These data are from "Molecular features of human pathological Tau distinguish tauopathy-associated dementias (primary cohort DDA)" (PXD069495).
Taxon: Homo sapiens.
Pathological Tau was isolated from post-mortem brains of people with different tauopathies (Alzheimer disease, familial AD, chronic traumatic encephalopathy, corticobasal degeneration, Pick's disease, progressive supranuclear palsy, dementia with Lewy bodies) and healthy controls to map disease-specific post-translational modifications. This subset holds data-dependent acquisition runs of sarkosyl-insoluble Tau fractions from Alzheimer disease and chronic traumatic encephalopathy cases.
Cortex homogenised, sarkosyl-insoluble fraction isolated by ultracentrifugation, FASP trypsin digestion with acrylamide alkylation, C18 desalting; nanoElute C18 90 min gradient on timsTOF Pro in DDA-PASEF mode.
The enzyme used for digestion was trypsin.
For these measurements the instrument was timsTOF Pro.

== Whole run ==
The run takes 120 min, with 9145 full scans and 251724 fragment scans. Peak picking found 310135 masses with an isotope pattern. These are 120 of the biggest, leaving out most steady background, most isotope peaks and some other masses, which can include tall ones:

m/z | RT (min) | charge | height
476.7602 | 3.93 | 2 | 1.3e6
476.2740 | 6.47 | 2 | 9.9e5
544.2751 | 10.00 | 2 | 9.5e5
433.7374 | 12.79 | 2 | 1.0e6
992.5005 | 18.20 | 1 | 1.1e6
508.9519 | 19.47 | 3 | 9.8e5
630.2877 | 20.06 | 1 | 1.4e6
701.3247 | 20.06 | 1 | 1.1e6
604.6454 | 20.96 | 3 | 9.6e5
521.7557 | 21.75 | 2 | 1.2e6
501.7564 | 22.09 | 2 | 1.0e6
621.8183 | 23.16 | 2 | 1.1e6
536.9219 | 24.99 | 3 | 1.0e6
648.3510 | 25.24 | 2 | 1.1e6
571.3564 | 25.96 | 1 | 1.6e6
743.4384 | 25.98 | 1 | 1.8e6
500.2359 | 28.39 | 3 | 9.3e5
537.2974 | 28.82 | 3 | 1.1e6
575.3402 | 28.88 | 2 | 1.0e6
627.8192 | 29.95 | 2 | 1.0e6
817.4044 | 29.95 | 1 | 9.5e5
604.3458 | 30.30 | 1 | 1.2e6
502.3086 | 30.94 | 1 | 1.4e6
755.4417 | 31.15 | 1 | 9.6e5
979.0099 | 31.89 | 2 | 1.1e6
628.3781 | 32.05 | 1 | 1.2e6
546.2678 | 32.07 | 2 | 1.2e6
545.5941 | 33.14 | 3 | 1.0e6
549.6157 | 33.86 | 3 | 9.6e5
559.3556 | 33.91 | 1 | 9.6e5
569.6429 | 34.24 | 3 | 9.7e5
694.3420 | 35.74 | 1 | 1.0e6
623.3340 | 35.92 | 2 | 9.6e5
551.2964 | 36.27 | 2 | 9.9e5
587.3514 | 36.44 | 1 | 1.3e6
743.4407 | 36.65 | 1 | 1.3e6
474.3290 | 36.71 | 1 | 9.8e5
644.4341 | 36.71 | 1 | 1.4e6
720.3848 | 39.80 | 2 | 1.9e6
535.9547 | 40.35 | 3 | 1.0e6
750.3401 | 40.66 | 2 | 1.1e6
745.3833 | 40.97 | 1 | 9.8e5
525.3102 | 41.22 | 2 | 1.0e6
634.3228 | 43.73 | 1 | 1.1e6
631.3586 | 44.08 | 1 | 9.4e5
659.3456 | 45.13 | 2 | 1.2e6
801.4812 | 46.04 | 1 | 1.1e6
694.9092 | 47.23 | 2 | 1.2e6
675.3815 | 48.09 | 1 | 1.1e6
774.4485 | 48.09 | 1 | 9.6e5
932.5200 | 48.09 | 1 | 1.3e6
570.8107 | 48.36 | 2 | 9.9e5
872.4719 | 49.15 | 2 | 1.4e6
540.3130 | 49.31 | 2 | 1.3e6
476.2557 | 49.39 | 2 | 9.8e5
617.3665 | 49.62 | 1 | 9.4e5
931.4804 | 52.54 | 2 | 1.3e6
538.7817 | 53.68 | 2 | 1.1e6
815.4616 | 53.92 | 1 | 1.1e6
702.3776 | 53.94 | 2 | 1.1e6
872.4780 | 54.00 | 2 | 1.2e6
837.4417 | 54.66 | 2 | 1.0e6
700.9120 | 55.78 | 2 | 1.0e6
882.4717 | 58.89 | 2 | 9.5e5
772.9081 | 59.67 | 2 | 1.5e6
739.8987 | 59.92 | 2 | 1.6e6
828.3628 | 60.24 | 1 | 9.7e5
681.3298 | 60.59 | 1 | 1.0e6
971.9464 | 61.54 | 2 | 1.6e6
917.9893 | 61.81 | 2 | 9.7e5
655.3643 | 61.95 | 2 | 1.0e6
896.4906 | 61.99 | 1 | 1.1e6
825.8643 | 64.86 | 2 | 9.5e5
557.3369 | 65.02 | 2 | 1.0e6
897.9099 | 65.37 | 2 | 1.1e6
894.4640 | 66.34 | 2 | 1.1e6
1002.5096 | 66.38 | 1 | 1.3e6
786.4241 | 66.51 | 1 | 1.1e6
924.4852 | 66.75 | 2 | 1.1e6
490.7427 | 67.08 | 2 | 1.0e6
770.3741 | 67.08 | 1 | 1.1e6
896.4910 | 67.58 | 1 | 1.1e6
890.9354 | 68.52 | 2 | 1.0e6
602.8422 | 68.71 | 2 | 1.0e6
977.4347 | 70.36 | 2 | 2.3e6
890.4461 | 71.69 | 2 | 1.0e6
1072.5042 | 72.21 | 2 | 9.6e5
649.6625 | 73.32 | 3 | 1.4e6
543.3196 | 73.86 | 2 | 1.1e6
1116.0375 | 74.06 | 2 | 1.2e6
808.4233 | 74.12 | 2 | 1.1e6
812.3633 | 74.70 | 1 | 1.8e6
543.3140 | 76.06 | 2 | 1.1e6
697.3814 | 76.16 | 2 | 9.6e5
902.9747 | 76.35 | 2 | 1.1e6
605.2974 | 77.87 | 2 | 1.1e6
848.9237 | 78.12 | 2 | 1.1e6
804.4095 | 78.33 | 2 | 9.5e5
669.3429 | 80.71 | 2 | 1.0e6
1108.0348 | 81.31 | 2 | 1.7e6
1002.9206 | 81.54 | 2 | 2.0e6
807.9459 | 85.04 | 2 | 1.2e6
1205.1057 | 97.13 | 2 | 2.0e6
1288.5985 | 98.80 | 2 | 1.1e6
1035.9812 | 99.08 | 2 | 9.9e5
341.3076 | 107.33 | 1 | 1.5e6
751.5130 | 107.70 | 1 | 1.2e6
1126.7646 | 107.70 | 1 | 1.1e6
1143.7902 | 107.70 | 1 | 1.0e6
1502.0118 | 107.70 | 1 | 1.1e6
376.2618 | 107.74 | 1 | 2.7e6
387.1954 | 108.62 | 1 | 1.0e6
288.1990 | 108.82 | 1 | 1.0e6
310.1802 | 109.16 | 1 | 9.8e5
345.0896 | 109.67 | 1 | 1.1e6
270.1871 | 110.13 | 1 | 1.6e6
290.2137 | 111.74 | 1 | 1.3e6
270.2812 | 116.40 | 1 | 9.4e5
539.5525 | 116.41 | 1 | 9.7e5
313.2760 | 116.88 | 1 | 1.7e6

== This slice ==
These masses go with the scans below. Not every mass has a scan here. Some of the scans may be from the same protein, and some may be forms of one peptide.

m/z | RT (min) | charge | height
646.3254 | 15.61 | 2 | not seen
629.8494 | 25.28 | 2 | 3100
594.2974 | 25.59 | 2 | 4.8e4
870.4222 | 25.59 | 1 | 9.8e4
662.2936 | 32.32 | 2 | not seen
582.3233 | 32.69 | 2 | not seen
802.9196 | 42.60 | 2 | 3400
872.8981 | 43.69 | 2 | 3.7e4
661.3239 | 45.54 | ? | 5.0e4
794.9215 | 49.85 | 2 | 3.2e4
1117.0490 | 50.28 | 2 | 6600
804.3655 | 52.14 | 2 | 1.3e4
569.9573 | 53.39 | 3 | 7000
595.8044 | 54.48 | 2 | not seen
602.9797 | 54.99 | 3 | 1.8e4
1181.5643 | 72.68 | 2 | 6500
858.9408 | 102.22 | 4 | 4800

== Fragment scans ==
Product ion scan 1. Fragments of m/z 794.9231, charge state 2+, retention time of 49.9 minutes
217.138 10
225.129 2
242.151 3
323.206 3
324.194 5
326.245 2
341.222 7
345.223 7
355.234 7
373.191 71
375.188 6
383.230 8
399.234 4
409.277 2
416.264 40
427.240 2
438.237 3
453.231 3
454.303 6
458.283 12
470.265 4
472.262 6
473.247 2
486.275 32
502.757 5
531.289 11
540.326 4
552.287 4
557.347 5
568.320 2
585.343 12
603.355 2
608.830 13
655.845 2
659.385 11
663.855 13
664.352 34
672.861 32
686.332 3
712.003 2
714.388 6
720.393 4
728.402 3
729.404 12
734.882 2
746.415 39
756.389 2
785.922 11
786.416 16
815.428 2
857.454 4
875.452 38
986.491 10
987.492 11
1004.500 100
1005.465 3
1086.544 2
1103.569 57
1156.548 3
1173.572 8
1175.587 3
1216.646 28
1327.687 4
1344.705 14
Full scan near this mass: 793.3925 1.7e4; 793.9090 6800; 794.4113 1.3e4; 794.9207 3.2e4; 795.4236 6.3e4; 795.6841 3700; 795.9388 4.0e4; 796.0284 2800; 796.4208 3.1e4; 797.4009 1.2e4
Fragment annotation: 345.223 (y3), 416.264 (y4), 531.289 (y5), 659.385 (y6), 746.415 (y7), 875.452 (y8), 438.237 (y8++), 1004.500 (y9), 502.757 (y9++), 1103.569 (y10), 552.287 (y10++), 1216.646 (y11), 608.830 (y11++), 1344.705 (y12), 672.861 (y12++), 729.404 (y13++), 373.191 (b3), 486.275 (b4), 585.343 (b5), 714.388 (b6), 1173.572 (b10), 399.234 (y4-NH3), 728.402 (y7-H2O), 857.454 (y8-H2O), 986.491 (y9-H2O), 987.492 (y9-NH3), 1086.544 (y10-NH3), 1327.687 (y12-NH3), 663.855 (y12-H2O++), 664.352 (y12-NH3++), 720.393 (y13-H2O++), 568.320 (b5-NH3), 1156.548 (b10-NH3), 217.138 (a2), 458.283 (a4), 557.347 (a5), 785.922 (p-H2O++), 786.416 (p-NH3++), 242.151 (internal LQ), 355.234 (internal LQL), 454.303 (internal LQLV), 470.265 (internal QLVE)
Ranking:
#1 MLQLVEESKDAGIR, 99%

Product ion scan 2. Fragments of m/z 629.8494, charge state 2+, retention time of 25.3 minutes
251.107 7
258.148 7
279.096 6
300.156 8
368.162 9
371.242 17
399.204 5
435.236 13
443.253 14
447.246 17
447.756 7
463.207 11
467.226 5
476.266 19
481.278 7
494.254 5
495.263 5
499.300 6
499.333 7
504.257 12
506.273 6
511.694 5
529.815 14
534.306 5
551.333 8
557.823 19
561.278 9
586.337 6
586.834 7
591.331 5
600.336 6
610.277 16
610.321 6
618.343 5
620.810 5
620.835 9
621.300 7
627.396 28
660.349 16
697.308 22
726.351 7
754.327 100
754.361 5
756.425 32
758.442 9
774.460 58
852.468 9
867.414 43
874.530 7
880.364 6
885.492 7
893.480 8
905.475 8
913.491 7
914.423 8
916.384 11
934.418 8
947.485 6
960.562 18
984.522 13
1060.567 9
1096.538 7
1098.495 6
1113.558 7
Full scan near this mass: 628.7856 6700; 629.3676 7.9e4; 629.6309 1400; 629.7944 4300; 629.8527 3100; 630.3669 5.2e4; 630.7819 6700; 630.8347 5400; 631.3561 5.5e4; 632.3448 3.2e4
Fragment annotation: 371.242 (y3), 499.333 (y4), 627.396 (y5), 774.460 (y6), 960.562 (y8), 557.823 (y10++), 586.337 (y11++), 368.162 (b5-H2O), 467.226 (b6-H2O), 620.835 (p-H2O++), 586.834 (y11++ isotope)
Ranking:
#1 SGGPSVFQKPVR, 99%

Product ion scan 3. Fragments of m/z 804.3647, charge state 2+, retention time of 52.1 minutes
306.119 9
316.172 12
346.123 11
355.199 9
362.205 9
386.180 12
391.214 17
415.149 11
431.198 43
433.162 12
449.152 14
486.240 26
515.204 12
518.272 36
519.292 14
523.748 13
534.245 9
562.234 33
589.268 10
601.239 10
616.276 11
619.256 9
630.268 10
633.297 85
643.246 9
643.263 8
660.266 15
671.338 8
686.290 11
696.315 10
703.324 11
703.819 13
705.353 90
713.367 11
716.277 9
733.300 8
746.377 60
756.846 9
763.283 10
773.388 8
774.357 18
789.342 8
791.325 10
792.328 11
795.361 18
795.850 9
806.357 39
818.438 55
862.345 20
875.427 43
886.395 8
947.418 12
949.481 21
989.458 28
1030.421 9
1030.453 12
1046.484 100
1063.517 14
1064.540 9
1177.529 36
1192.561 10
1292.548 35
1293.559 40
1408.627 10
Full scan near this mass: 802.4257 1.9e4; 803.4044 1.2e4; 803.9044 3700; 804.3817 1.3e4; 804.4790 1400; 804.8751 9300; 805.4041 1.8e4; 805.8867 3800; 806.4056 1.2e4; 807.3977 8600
Fragment annotation: 518.272 (y4), 633.297 (y5), 746.377 (y6), 875.427 (y7), 989.458 (y8), 1046.484 (y9), 523.748 (y9++), 1177.529 (y10), 589.268 (y10++), 1292.548 (y11), 703.324 (y12++), 316.172 (b3), 431.198 (b4), 562.234 (b5), 619.256 (b6), 733.300 (b7), 862.345 (b8), 616.276 (y5-NH3), 486.240 (y8-H2O++), 601.239 (b6-H2O), 716.277 (b7-NH3), 534.245 (a5), 795.361 (p-H2O++), 795.850 (p-NH3++), 703.819 (y12++ isotope), 1293.559 (y11 isotope)
Ranking:
#1 MALDMGNEIDTQNR, 99%

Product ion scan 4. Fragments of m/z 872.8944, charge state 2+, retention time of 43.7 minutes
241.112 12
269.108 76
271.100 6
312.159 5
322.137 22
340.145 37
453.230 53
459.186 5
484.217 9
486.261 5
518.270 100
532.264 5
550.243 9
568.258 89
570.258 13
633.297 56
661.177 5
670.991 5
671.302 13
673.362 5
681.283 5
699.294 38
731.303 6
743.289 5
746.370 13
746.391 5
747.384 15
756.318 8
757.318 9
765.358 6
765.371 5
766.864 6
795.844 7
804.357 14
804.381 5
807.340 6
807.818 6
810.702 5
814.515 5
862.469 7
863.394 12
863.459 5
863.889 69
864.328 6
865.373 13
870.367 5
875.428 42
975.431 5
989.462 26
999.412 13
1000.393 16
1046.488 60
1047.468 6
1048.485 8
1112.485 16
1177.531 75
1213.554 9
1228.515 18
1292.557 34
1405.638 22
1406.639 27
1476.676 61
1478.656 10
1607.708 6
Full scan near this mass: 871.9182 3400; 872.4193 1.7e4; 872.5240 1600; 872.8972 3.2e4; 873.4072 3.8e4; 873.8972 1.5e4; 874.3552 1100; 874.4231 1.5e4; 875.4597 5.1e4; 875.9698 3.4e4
Against scan 3, the neutral mass is about 137.06 Da heavier. Shared peaks include that scan's y4, y5, y6, y7, y8, y9, y10 and y11. Shifted by that mass: that scan's b3 to 453.230 (b4 here), b4 to 568.258 (b5 here), b5 to 699.294 (b6 here), b6 to 756.318 (b7 here), b7 to 870.367 (b8 here).
Fragment annotation: 518.270 (y4), 633.297 (y5), 746.370 (y6), 875.428 (y7), 989.462 (y8), 1046.488 (y9), 1177.531 (y10), 1292.557 (y11), 1405.638 (y12), 1476.676 (y13), 1607.708 (y14), 804.357 (y14++), 269.108 (b2), 340.145 (b3), 453.230 (b4), 568.258 (b5), 699.294 (b6), 756.318 (b7), 870.367 (b8), 999.412 (b9), 1112.485 (b10), 795.844 (y14-NH3++), 322.137 (b3-H2O), 550.243 (b5-H2O), 681.283 (b6-H2O), 241.112 (a2), 671.302 (a6), 863.889 (p-H2O++), 459.186 (internal DTQN), 1406.639 (y12 isotope)
Ranking:
#1 HMALDMGNEIDTQNR, 99%

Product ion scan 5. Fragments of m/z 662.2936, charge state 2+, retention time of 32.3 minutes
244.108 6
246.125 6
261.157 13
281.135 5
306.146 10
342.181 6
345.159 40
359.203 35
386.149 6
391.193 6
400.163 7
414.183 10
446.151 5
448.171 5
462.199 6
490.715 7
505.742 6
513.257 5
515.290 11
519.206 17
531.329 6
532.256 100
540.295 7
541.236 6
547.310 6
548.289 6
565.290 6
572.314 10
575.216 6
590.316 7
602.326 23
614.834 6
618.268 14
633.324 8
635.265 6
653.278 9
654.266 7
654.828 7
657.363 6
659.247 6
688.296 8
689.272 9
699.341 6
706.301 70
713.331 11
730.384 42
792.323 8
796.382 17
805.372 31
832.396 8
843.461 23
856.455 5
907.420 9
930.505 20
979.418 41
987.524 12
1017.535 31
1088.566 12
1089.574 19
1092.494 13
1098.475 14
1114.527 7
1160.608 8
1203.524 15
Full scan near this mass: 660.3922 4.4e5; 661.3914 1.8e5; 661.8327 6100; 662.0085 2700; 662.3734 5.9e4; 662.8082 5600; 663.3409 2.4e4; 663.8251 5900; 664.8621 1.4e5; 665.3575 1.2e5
Fragment annotation: 261.157 (y2), 532.256 (y4), 706.301 (y5), 805.372 (y6), 979.418 (y7), 1092.494 (y8), 345.159 (b3), 519.206 (b4), 618.268 (b5), 792.323 (b6), 689.272 (y5-NH3), 653.278 (p-H2O++), 386.149 (internal PC(+71.04)N), 446.151 (internal C(+71.04)PC(+71.04)), 448.171 (internal C(+71.04)VC(+71.04))
Ranking:
#1 C(+71.04)GLC(+71.04)VC(+71.04)PC(+71.04)NK, 99%

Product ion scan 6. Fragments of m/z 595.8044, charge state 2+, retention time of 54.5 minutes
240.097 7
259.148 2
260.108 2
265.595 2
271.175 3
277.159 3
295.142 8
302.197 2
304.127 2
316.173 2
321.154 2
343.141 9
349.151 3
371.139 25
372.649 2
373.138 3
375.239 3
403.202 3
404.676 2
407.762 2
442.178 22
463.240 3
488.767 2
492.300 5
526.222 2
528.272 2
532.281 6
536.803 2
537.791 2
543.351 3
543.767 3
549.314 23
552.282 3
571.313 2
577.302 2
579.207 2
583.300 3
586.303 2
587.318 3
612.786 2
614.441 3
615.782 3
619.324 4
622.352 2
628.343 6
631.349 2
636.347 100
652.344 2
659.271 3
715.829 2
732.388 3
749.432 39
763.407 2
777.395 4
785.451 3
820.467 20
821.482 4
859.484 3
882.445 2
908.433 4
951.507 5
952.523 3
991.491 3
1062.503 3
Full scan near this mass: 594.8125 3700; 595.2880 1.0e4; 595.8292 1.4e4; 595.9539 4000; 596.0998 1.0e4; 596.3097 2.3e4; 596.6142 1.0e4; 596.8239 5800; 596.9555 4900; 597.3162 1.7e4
Fragment annotation: 549.314 (y5), 636.347 (y6), 749.432 (y7), 820.467 (y8), 951.507 (y9), 240.097 (b2), 371.139 (b3), 442.178 (b4), 271.175 (y2-NH3), 619.324 (y6-NH3), 343.141 (a3), 260.108 (internal QM), 349.151 (internal SGGF), 403.202 (internal MAIS)
Ranking:
#1 (-18.01)-EQMAISGGFIR, 75%

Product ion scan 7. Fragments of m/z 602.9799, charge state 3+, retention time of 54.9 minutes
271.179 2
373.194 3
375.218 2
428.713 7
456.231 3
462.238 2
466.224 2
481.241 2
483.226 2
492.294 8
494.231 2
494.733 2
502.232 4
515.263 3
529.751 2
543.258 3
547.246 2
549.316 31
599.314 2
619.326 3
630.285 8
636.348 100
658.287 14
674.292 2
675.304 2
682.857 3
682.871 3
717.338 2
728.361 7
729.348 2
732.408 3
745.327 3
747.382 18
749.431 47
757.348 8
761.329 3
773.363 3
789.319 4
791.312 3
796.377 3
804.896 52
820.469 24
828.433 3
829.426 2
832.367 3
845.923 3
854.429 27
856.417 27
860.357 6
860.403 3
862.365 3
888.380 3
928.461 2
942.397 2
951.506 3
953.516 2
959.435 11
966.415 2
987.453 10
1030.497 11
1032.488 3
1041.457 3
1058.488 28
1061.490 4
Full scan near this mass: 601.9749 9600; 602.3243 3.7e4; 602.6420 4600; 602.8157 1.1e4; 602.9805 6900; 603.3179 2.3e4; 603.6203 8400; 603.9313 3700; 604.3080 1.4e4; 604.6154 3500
Fragment annotation: 492.294 (y4), 549.316 (y5), 636.348 (y6), 749.431 (y7), 375.218 (y7++), 820.469 (y8), 951.506 (y9), 682.857 (y12++), 747.382 (y13++), 804.896 (y14++), 854.429 (y15++), 599.314 (b5), 728.361 (b6), 856.417 (b7), 428.713 (b7++), 987.453 (b8), 494.231 (b8++), 1058.488 (b9), 529.751 (b9++), 271.179 (y2-NH3), 619.326 (y6-NH3), 732.408 (y7-NH3), 796.377 (y14-NH3++), 845.923 (y15-NH3++), 1041.457 (b9-NH3), 1030.497 (a9), 494.733 (b8++ isotope)
Ranking:
#1 VVDEREQMAISGGFIR, 99%

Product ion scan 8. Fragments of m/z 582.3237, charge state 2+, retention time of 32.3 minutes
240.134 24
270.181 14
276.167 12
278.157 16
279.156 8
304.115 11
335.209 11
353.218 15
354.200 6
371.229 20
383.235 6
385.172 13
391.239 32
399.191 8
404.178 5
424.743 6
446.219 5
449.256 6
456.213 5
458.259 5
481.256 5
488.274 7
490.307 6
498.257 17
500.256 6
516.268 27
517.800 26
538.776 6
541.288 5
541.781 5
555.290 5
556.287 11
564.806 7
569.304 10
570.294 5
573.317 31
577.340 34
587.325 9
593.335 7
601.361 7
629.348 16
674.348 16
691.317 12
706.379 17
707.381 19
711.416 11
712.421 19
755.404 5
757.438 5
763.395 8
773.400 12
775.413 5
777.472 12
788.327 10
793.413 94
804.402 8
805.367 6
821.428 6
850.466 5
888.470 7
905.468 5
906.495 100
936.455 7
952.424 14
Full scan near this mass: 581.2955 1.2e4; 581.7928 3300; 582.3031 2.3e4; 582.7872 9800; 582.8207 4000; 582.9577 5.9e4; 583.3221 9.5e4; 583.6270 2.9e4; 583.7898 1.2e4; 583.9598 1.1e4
Fragment annotation: 278.157 (y2), 391.239 (y3), 490.307 (y4), 577.340 (y5), 706.379 (y6), 793.413 (y7), 906.495 (y8), 517.800 (y9++), 371.229 (b3), 458.259 (b4), 674.348 (b6), 773.400 (b7), 775.413 (y7-H2O), 888.470 (y8-H2O), 240.134 (b2-H2O), 353.218 (b3-H2O), 354.200 (b3-NH3), 569.304 (b5-H2O), 755.404 (b7-H2O), 500.256 (b9-H2O++), 573.317 (p-H2O++), 304.115 (internal SES)
Ranking:
#1 EKLSESVLMK, 99%

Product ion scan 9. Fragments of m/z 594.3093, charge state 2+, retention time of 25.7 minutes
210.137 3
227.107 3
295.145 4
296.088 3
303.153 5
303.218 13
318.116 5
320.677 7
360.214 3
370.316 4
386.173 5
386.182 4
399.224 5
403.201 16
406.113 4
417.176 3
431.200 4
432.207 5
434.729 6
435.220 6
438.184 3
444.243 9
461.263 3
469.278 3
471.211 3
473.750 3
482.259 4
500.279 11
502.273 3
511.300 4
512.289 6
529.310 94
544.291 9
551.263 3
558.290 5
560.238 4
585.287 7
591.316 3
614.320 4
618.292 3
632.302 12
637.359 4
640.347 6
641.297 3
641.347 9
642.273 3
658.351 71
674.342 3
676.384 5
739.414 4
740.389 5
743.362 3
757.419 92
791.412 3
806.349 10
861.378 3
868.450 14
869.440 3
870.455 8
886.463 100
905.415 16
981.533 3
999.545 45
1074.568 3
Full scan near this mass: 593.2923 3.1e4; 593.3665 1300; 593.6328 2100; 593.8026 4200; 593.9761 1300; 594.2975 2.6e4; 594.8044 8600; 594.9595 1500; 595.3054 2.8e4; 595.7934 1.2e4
Fragment annotation: 303.218 (y2), 529.310 (y4), 658.351 (y5), 757.419 (y6), 886.463 (y7), 999.545 (y8), 500.279 (y8++), 431.200 (b4), 511.300 (y4-H2O), 512.289 (y4-NH3), 640.347 (y5-H2O), 320.677 (y5-H2O++), 739.414 (y6-H2O), 740.389 (y6-NH3), 868.450 (y7-H2O), 869.440 (y7-NH3), 434.729 (y7-H2O++), 435.220 (y7-NH3++), 981.533 (y8-H2O), 641.297 (b6-H2O), 403.201 (a4)
Ranking:
#1 GMIEVEPEKR, 99%

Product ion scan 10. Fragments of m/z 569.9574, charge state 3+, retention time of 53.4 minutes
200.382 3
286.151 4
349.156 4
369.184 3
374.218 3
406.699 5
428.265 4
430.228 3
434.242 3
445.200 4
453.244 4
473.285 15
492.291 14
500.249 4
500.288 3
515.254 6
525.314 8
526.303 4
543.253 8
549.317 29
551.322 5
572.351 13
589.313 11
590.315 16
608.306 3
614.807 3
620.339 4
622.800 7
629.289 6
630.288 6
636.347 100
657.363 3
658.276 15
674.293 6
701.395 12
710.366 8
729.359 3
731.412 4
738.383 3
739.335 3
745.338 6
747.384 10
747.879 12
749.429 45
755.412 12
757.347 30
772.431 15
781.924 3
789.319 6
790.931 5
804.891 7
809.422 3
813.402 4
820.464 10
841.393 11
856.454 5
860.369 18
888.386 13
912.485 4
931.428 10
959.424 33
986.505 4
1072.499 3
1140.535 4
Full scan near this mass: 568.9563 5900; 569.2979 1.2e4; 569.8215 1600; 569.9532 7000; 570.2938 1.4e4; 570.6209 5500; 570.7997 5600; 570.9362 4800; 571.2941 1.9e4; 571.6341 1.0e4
Compared with scan 7, the neutral mass is about 99.07 Da lighter. Recurring here: that scan's y4, y5, y6, y7, y8, y13++ and y14++. Moved by the same mass: scan 7's b5 to 500.249 (b4 here), b6 to 629.289 (b5 here), b7 to 757.347 (b6 here), b8 to 888.386 (b7 here), b9 to 959.424 (b8 here).
Fragment annotation: 492.291 (y4), 549.317 (y5), 636.347 (y6), 749.429 (y7), 820.464 (y8), 747.384 (y13++), 804.891 (y14++), 500.249 (b4), 629.289 (b5), 757.347 (b6), 888.386 (b7), 959.424 (b8), 1072.499 (b9), 731.412 (y7-H2O), 738.383 (y13-H2O++), 739.335 (b6-H2O), 931.428 (a8), 286.151 (internal ER), 543.253 (internal EREQ), 747.879 (y13++ isotope)
Ranking:
#1 VDEREQMAISGGFIR, 99%

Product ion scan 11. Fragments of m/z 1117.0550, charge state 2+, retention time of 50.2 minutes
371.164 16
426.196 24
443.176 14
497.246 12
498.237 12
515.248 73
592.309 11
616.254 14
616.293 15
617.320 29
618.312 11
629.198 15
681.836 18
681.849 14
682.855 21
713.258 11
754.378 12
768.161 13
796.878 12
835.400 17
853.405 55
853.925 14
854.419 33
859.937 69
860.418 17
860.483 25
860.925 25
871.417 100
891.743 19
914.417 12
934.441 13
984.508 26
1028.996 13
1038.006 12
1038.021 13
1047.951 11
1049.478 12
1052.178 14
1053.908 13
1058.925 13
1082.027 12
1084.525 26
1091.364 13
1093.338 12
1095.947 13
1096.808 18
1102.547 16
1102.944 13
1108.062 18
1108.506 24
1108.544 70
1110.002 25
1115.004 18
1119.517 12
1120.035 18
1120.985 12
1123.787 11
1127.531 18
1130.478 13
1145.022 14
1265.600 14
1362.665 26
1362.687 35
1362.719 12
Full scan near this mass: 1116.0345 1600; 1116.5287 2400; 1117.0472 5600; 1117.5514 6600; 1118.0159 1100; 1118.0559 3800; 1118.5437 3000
Fragment annotation: 617.320 (y6), 984.508 (y11), 1362.687 (y15), 681.849 (y15++), 859.937 (y19++), 1038.021 (y23++), 515.248 (b6), 871.417 (b10), 853.405 (b10-H2O), 1108.062 (p-H2O++), 1108.544 (p-NH3++)
Ranking:
#1 ASPTGTPGTTPPPSPGGGVGGAAWR, 60%

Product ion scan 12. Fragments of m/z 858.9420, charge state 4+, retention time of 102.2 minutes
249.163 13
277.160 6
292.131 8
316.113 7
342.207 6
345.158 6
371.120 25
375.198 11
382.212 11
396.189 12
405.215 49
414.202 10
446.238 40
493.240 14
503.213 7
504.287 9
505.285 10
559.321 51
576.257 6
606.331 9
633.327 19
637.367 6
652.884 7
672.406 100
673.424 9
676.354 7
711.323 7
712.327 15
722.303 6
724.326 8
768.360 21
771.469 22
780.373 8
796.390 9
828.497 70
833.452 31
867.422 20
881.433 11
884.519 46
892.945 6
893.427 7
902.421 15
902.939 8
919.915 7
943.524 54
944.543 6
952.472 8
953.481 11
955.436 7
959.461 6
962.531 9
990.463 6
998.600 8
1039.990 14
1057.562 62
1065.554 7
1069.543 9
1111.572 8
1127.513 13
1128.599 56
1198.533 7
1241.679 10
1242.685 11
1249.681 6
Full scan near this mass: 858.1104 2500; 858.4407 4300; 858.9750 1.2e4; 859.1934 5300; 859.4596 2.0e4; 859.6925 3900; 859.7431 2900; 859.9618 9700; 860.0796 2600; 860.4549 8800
Fragment annotation: 375.198 (y3), 446.238 (y4), 559.321 (y5), 672.406 (y6), 771.469 (y7), 828.497 (y8), 943.524 (y9), 1057.562 (y10), 1128.599 (y11), 1241.679 (y12), 277.160 (b2), 405.215 (b3), 504.287 (b4), 633.327 (b5), 796.390 (b6), 867.422 (b7), 1127.513 (b9), 1198.533 (b10), 1039.990 (b19++), 1111.572 (y11-NH3), 780.373 (b14-NH3++), 249.163 (a2), 292.131 (internal YQ), 345.158 (internal C(+71.04)LG), 414.202 (internal LAND), 1242.685 (y12 isotope)
Ranking:
#1 LYQVEYAMEAIGHAGTC(+71.04)LGILANDGVLLAAER, 99%

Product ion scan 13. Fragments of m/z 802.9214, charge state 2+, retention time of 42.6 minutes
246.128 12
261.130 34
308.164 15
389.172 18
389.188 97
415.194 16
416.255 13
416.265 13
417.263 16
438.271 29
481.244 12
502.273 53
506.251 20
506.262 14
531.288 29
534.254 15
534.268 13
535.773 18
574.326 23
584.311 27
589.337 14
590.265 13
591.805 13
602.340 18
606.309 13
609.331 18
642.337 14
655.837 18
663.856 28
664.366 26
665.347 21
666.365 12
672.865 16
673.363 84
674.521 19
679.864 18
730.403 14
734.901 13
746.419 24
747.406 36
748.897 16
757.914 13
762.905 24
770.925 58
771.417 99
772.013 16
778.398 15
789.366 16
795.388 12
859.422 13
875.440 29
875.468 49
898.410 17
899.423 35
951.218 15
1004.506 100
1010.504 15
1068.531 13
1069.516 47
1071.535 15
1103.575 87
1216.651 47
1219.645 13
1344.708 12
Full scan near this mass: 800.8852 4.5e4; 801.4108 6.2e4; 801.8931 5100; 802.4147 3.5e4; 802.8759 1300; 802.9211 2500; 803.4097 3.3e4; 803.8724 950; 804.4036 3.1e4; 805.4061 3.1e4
Relative to scan 1, the neutral mass is about 16.00 Da heavier. Shared peaks include scan 1's y5, y7, y8, y9, y10, y11, y12 and y12++. Shifted by that mass: that scan's b3 to 389.188, b4 to 502.273.
Fragment annotation: 416.265 (y4), 531.288 (y5), 746.419 (y7), 875.468 (y8), 1004.506 (y9), 1103.575 (y10), 1216.651 (y11), 1344.708 (y12), 672.865 (y12++), 261.130 (b2), 389.188 (b3), 502.273 (b4), 859.422 (b7), 663.856 (y12-H2O++), 438.271 (b4-CH4SO), 584.311 (b5-NH3), 770.925 (p-CH4SO++)
Ranking:
#1 M(+15.99)LQLVEESKDAGIR, 99%

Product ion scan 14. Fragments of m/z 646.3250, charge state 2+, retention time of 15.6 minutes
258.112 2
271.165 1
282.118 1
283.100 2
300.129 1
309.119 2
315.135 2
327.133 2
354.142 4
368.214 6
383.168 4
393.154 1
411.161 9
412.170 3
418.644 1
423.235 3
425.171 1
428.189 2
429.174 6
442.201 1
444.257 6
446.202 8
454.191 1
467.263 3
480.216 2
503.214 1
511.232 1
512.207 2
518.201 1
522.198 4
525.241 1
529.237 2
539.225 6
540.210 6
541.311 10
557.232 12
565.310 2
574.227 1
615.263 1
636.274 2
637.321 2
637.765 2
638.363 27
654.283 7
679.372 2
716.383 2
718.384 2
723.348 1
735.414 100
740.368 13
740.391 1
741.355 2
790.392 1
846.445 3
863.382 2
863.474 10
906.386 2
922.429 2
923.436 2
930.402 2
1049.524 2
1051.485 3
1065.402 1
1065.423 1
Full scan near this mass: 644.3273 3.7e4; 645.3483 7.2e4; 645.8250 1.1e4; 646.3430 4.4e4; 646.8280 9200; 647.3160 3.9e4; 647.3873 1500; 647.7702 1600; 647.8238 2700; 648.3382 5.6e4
Fragment annotation: 444.257 (y4), 541.311 (y5), 638.363 (y6), 735.414 (y7), 368.214 (y7++), 863.474 (y8), 1049.524 (y10), 300.129 (b5), 429.174 (b6), 557.232 (b7), 654.283 (b8), 718.384 (y7-NH3), 846.445 (y8-NH3), 423.235 (y8-H2O++), 282.118 (b5-H2O), 411.161 (b6-H2O), 539.225 (b7-H2O), 540.210 (b7-NH3), 636.274 (b8-H2O), 529.237 (a7), 637.321 (p-H2O++)
Ranking:
#1 GGGAGEQPPPPSAR(+14.02), 85%

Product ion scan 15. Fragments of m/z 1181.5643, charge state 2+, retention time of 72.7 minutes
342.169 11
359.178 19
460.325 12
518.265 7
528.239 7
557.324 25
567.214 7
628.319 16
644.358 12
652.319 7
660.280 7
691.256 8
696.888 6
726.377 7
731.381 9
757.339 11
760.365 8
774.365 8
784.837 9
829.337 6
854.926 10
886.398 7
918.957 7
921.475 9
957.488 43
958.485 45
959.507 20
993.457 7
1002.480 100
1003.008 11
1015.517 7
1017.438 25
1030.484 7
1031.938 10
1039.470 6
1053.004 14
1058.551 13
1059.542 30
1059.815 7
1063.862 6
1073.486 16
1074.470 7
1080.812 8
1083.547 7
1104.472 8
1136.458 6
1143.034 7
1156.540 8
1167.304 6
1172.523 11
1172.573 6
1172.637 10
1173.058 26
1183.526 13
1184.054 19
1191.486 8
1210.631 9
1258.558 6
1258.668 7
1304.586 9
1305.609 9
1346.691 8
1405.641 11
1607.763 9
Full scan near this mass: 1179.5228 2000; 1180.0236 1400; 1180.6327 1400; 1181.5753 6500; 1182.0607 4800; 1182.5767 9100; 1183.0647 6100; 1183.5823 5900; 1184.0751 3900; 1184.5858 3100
Fragment annotation: 557.324 (y5), 644.358 (y6), 731.381 (y7), 957.488 (y9), 1058.551 (y10), 1258.668 (y12), 1002.480 (y19++), 359.178 (b3), 628.319 (b6), 886.398 (b8), 1017.438 (b9), 1104.472 (b10), 1191.486 (b11), 1304.586 (b12), 1405.641 (b13), 993.457 (y19-H2O++), 1172.573 (p-H2O++), 1173.058 (p-NH3++), 958.485 (y9 isotope)
Ranking:
#1 MQVPTAEEMSSLTPESSPELAK, 99%

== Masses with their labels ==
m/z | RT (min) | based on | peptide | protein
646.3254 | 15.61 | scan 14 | GGGAGEQPPPPSAR(+14.02) | BRSK1
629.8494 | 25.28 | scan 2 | SGGPSVFQKPVR | BRSK1
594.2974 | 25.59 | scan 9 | GMIEVEPEKR | BRSK1
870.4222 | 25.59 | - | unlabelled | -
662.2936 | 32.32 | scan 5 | C(+71.04)GLC(+71.04)VC(+71.04)PC(+71.04)NK | SNAP25
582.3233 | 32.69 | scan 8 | EKLSESVLMK | BRSK1 (or a close relative)
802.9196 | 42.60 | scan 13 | M(+15.99)LQLVEESKDAGIR | SNAP25
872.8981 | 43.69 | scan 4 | HMALDMGNEIDTQNR | SNAP25
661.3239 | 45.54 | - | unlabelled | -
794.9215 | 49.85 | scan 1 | MLQLVEESKDAGIR | SNAP25
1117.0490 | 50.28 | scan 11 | ASPTGTPGTTPPPSPGGGVGGAAWR (uncertain) | BRSK1, if the peptide is right
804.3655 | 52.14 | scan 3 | MALDMGNEIDTQNR | SNAP25
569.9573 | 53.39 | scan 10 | VDEREQMAISGGFIR | SNAP25
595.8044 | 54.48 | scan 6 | (-18.01)-EQMAISGGFIR (uncertain) | SNAP25, if the peptide is right
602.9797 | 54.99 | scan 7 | VVDEREQMAISGGFIR | SNAP25
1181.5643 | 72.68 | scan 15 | MQVPTAEEMSSLTPESSPELAK | BRSK1
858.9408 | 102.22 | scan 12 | LYQVEYAMEAIGHAGTC(+71.04)LGILANDGVLLAAER | PSMA4

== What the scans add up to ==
- Scans 1, 3, 4, 5, 7, 10 and 13: 6 peptides of Synaptosomal-associated protein 25 (SNAP25, P60880). These scans cover residues 32-45, 85-94, 120-135 and 162-176 of its 206 residues. Scan 6 may belong here too.
- Scans 2, 8, 9, 14 and 15: 5 peptides of Serine/threonine-protein kinase BRSK1 (BRSK1, Q8TDC3). These scans cover residues 68-77, 264-273, 485-498, 571-592 and 651-662 of its 778 residues. 1 of the peptides could also come from a close relative. Scan 11 may belong here too.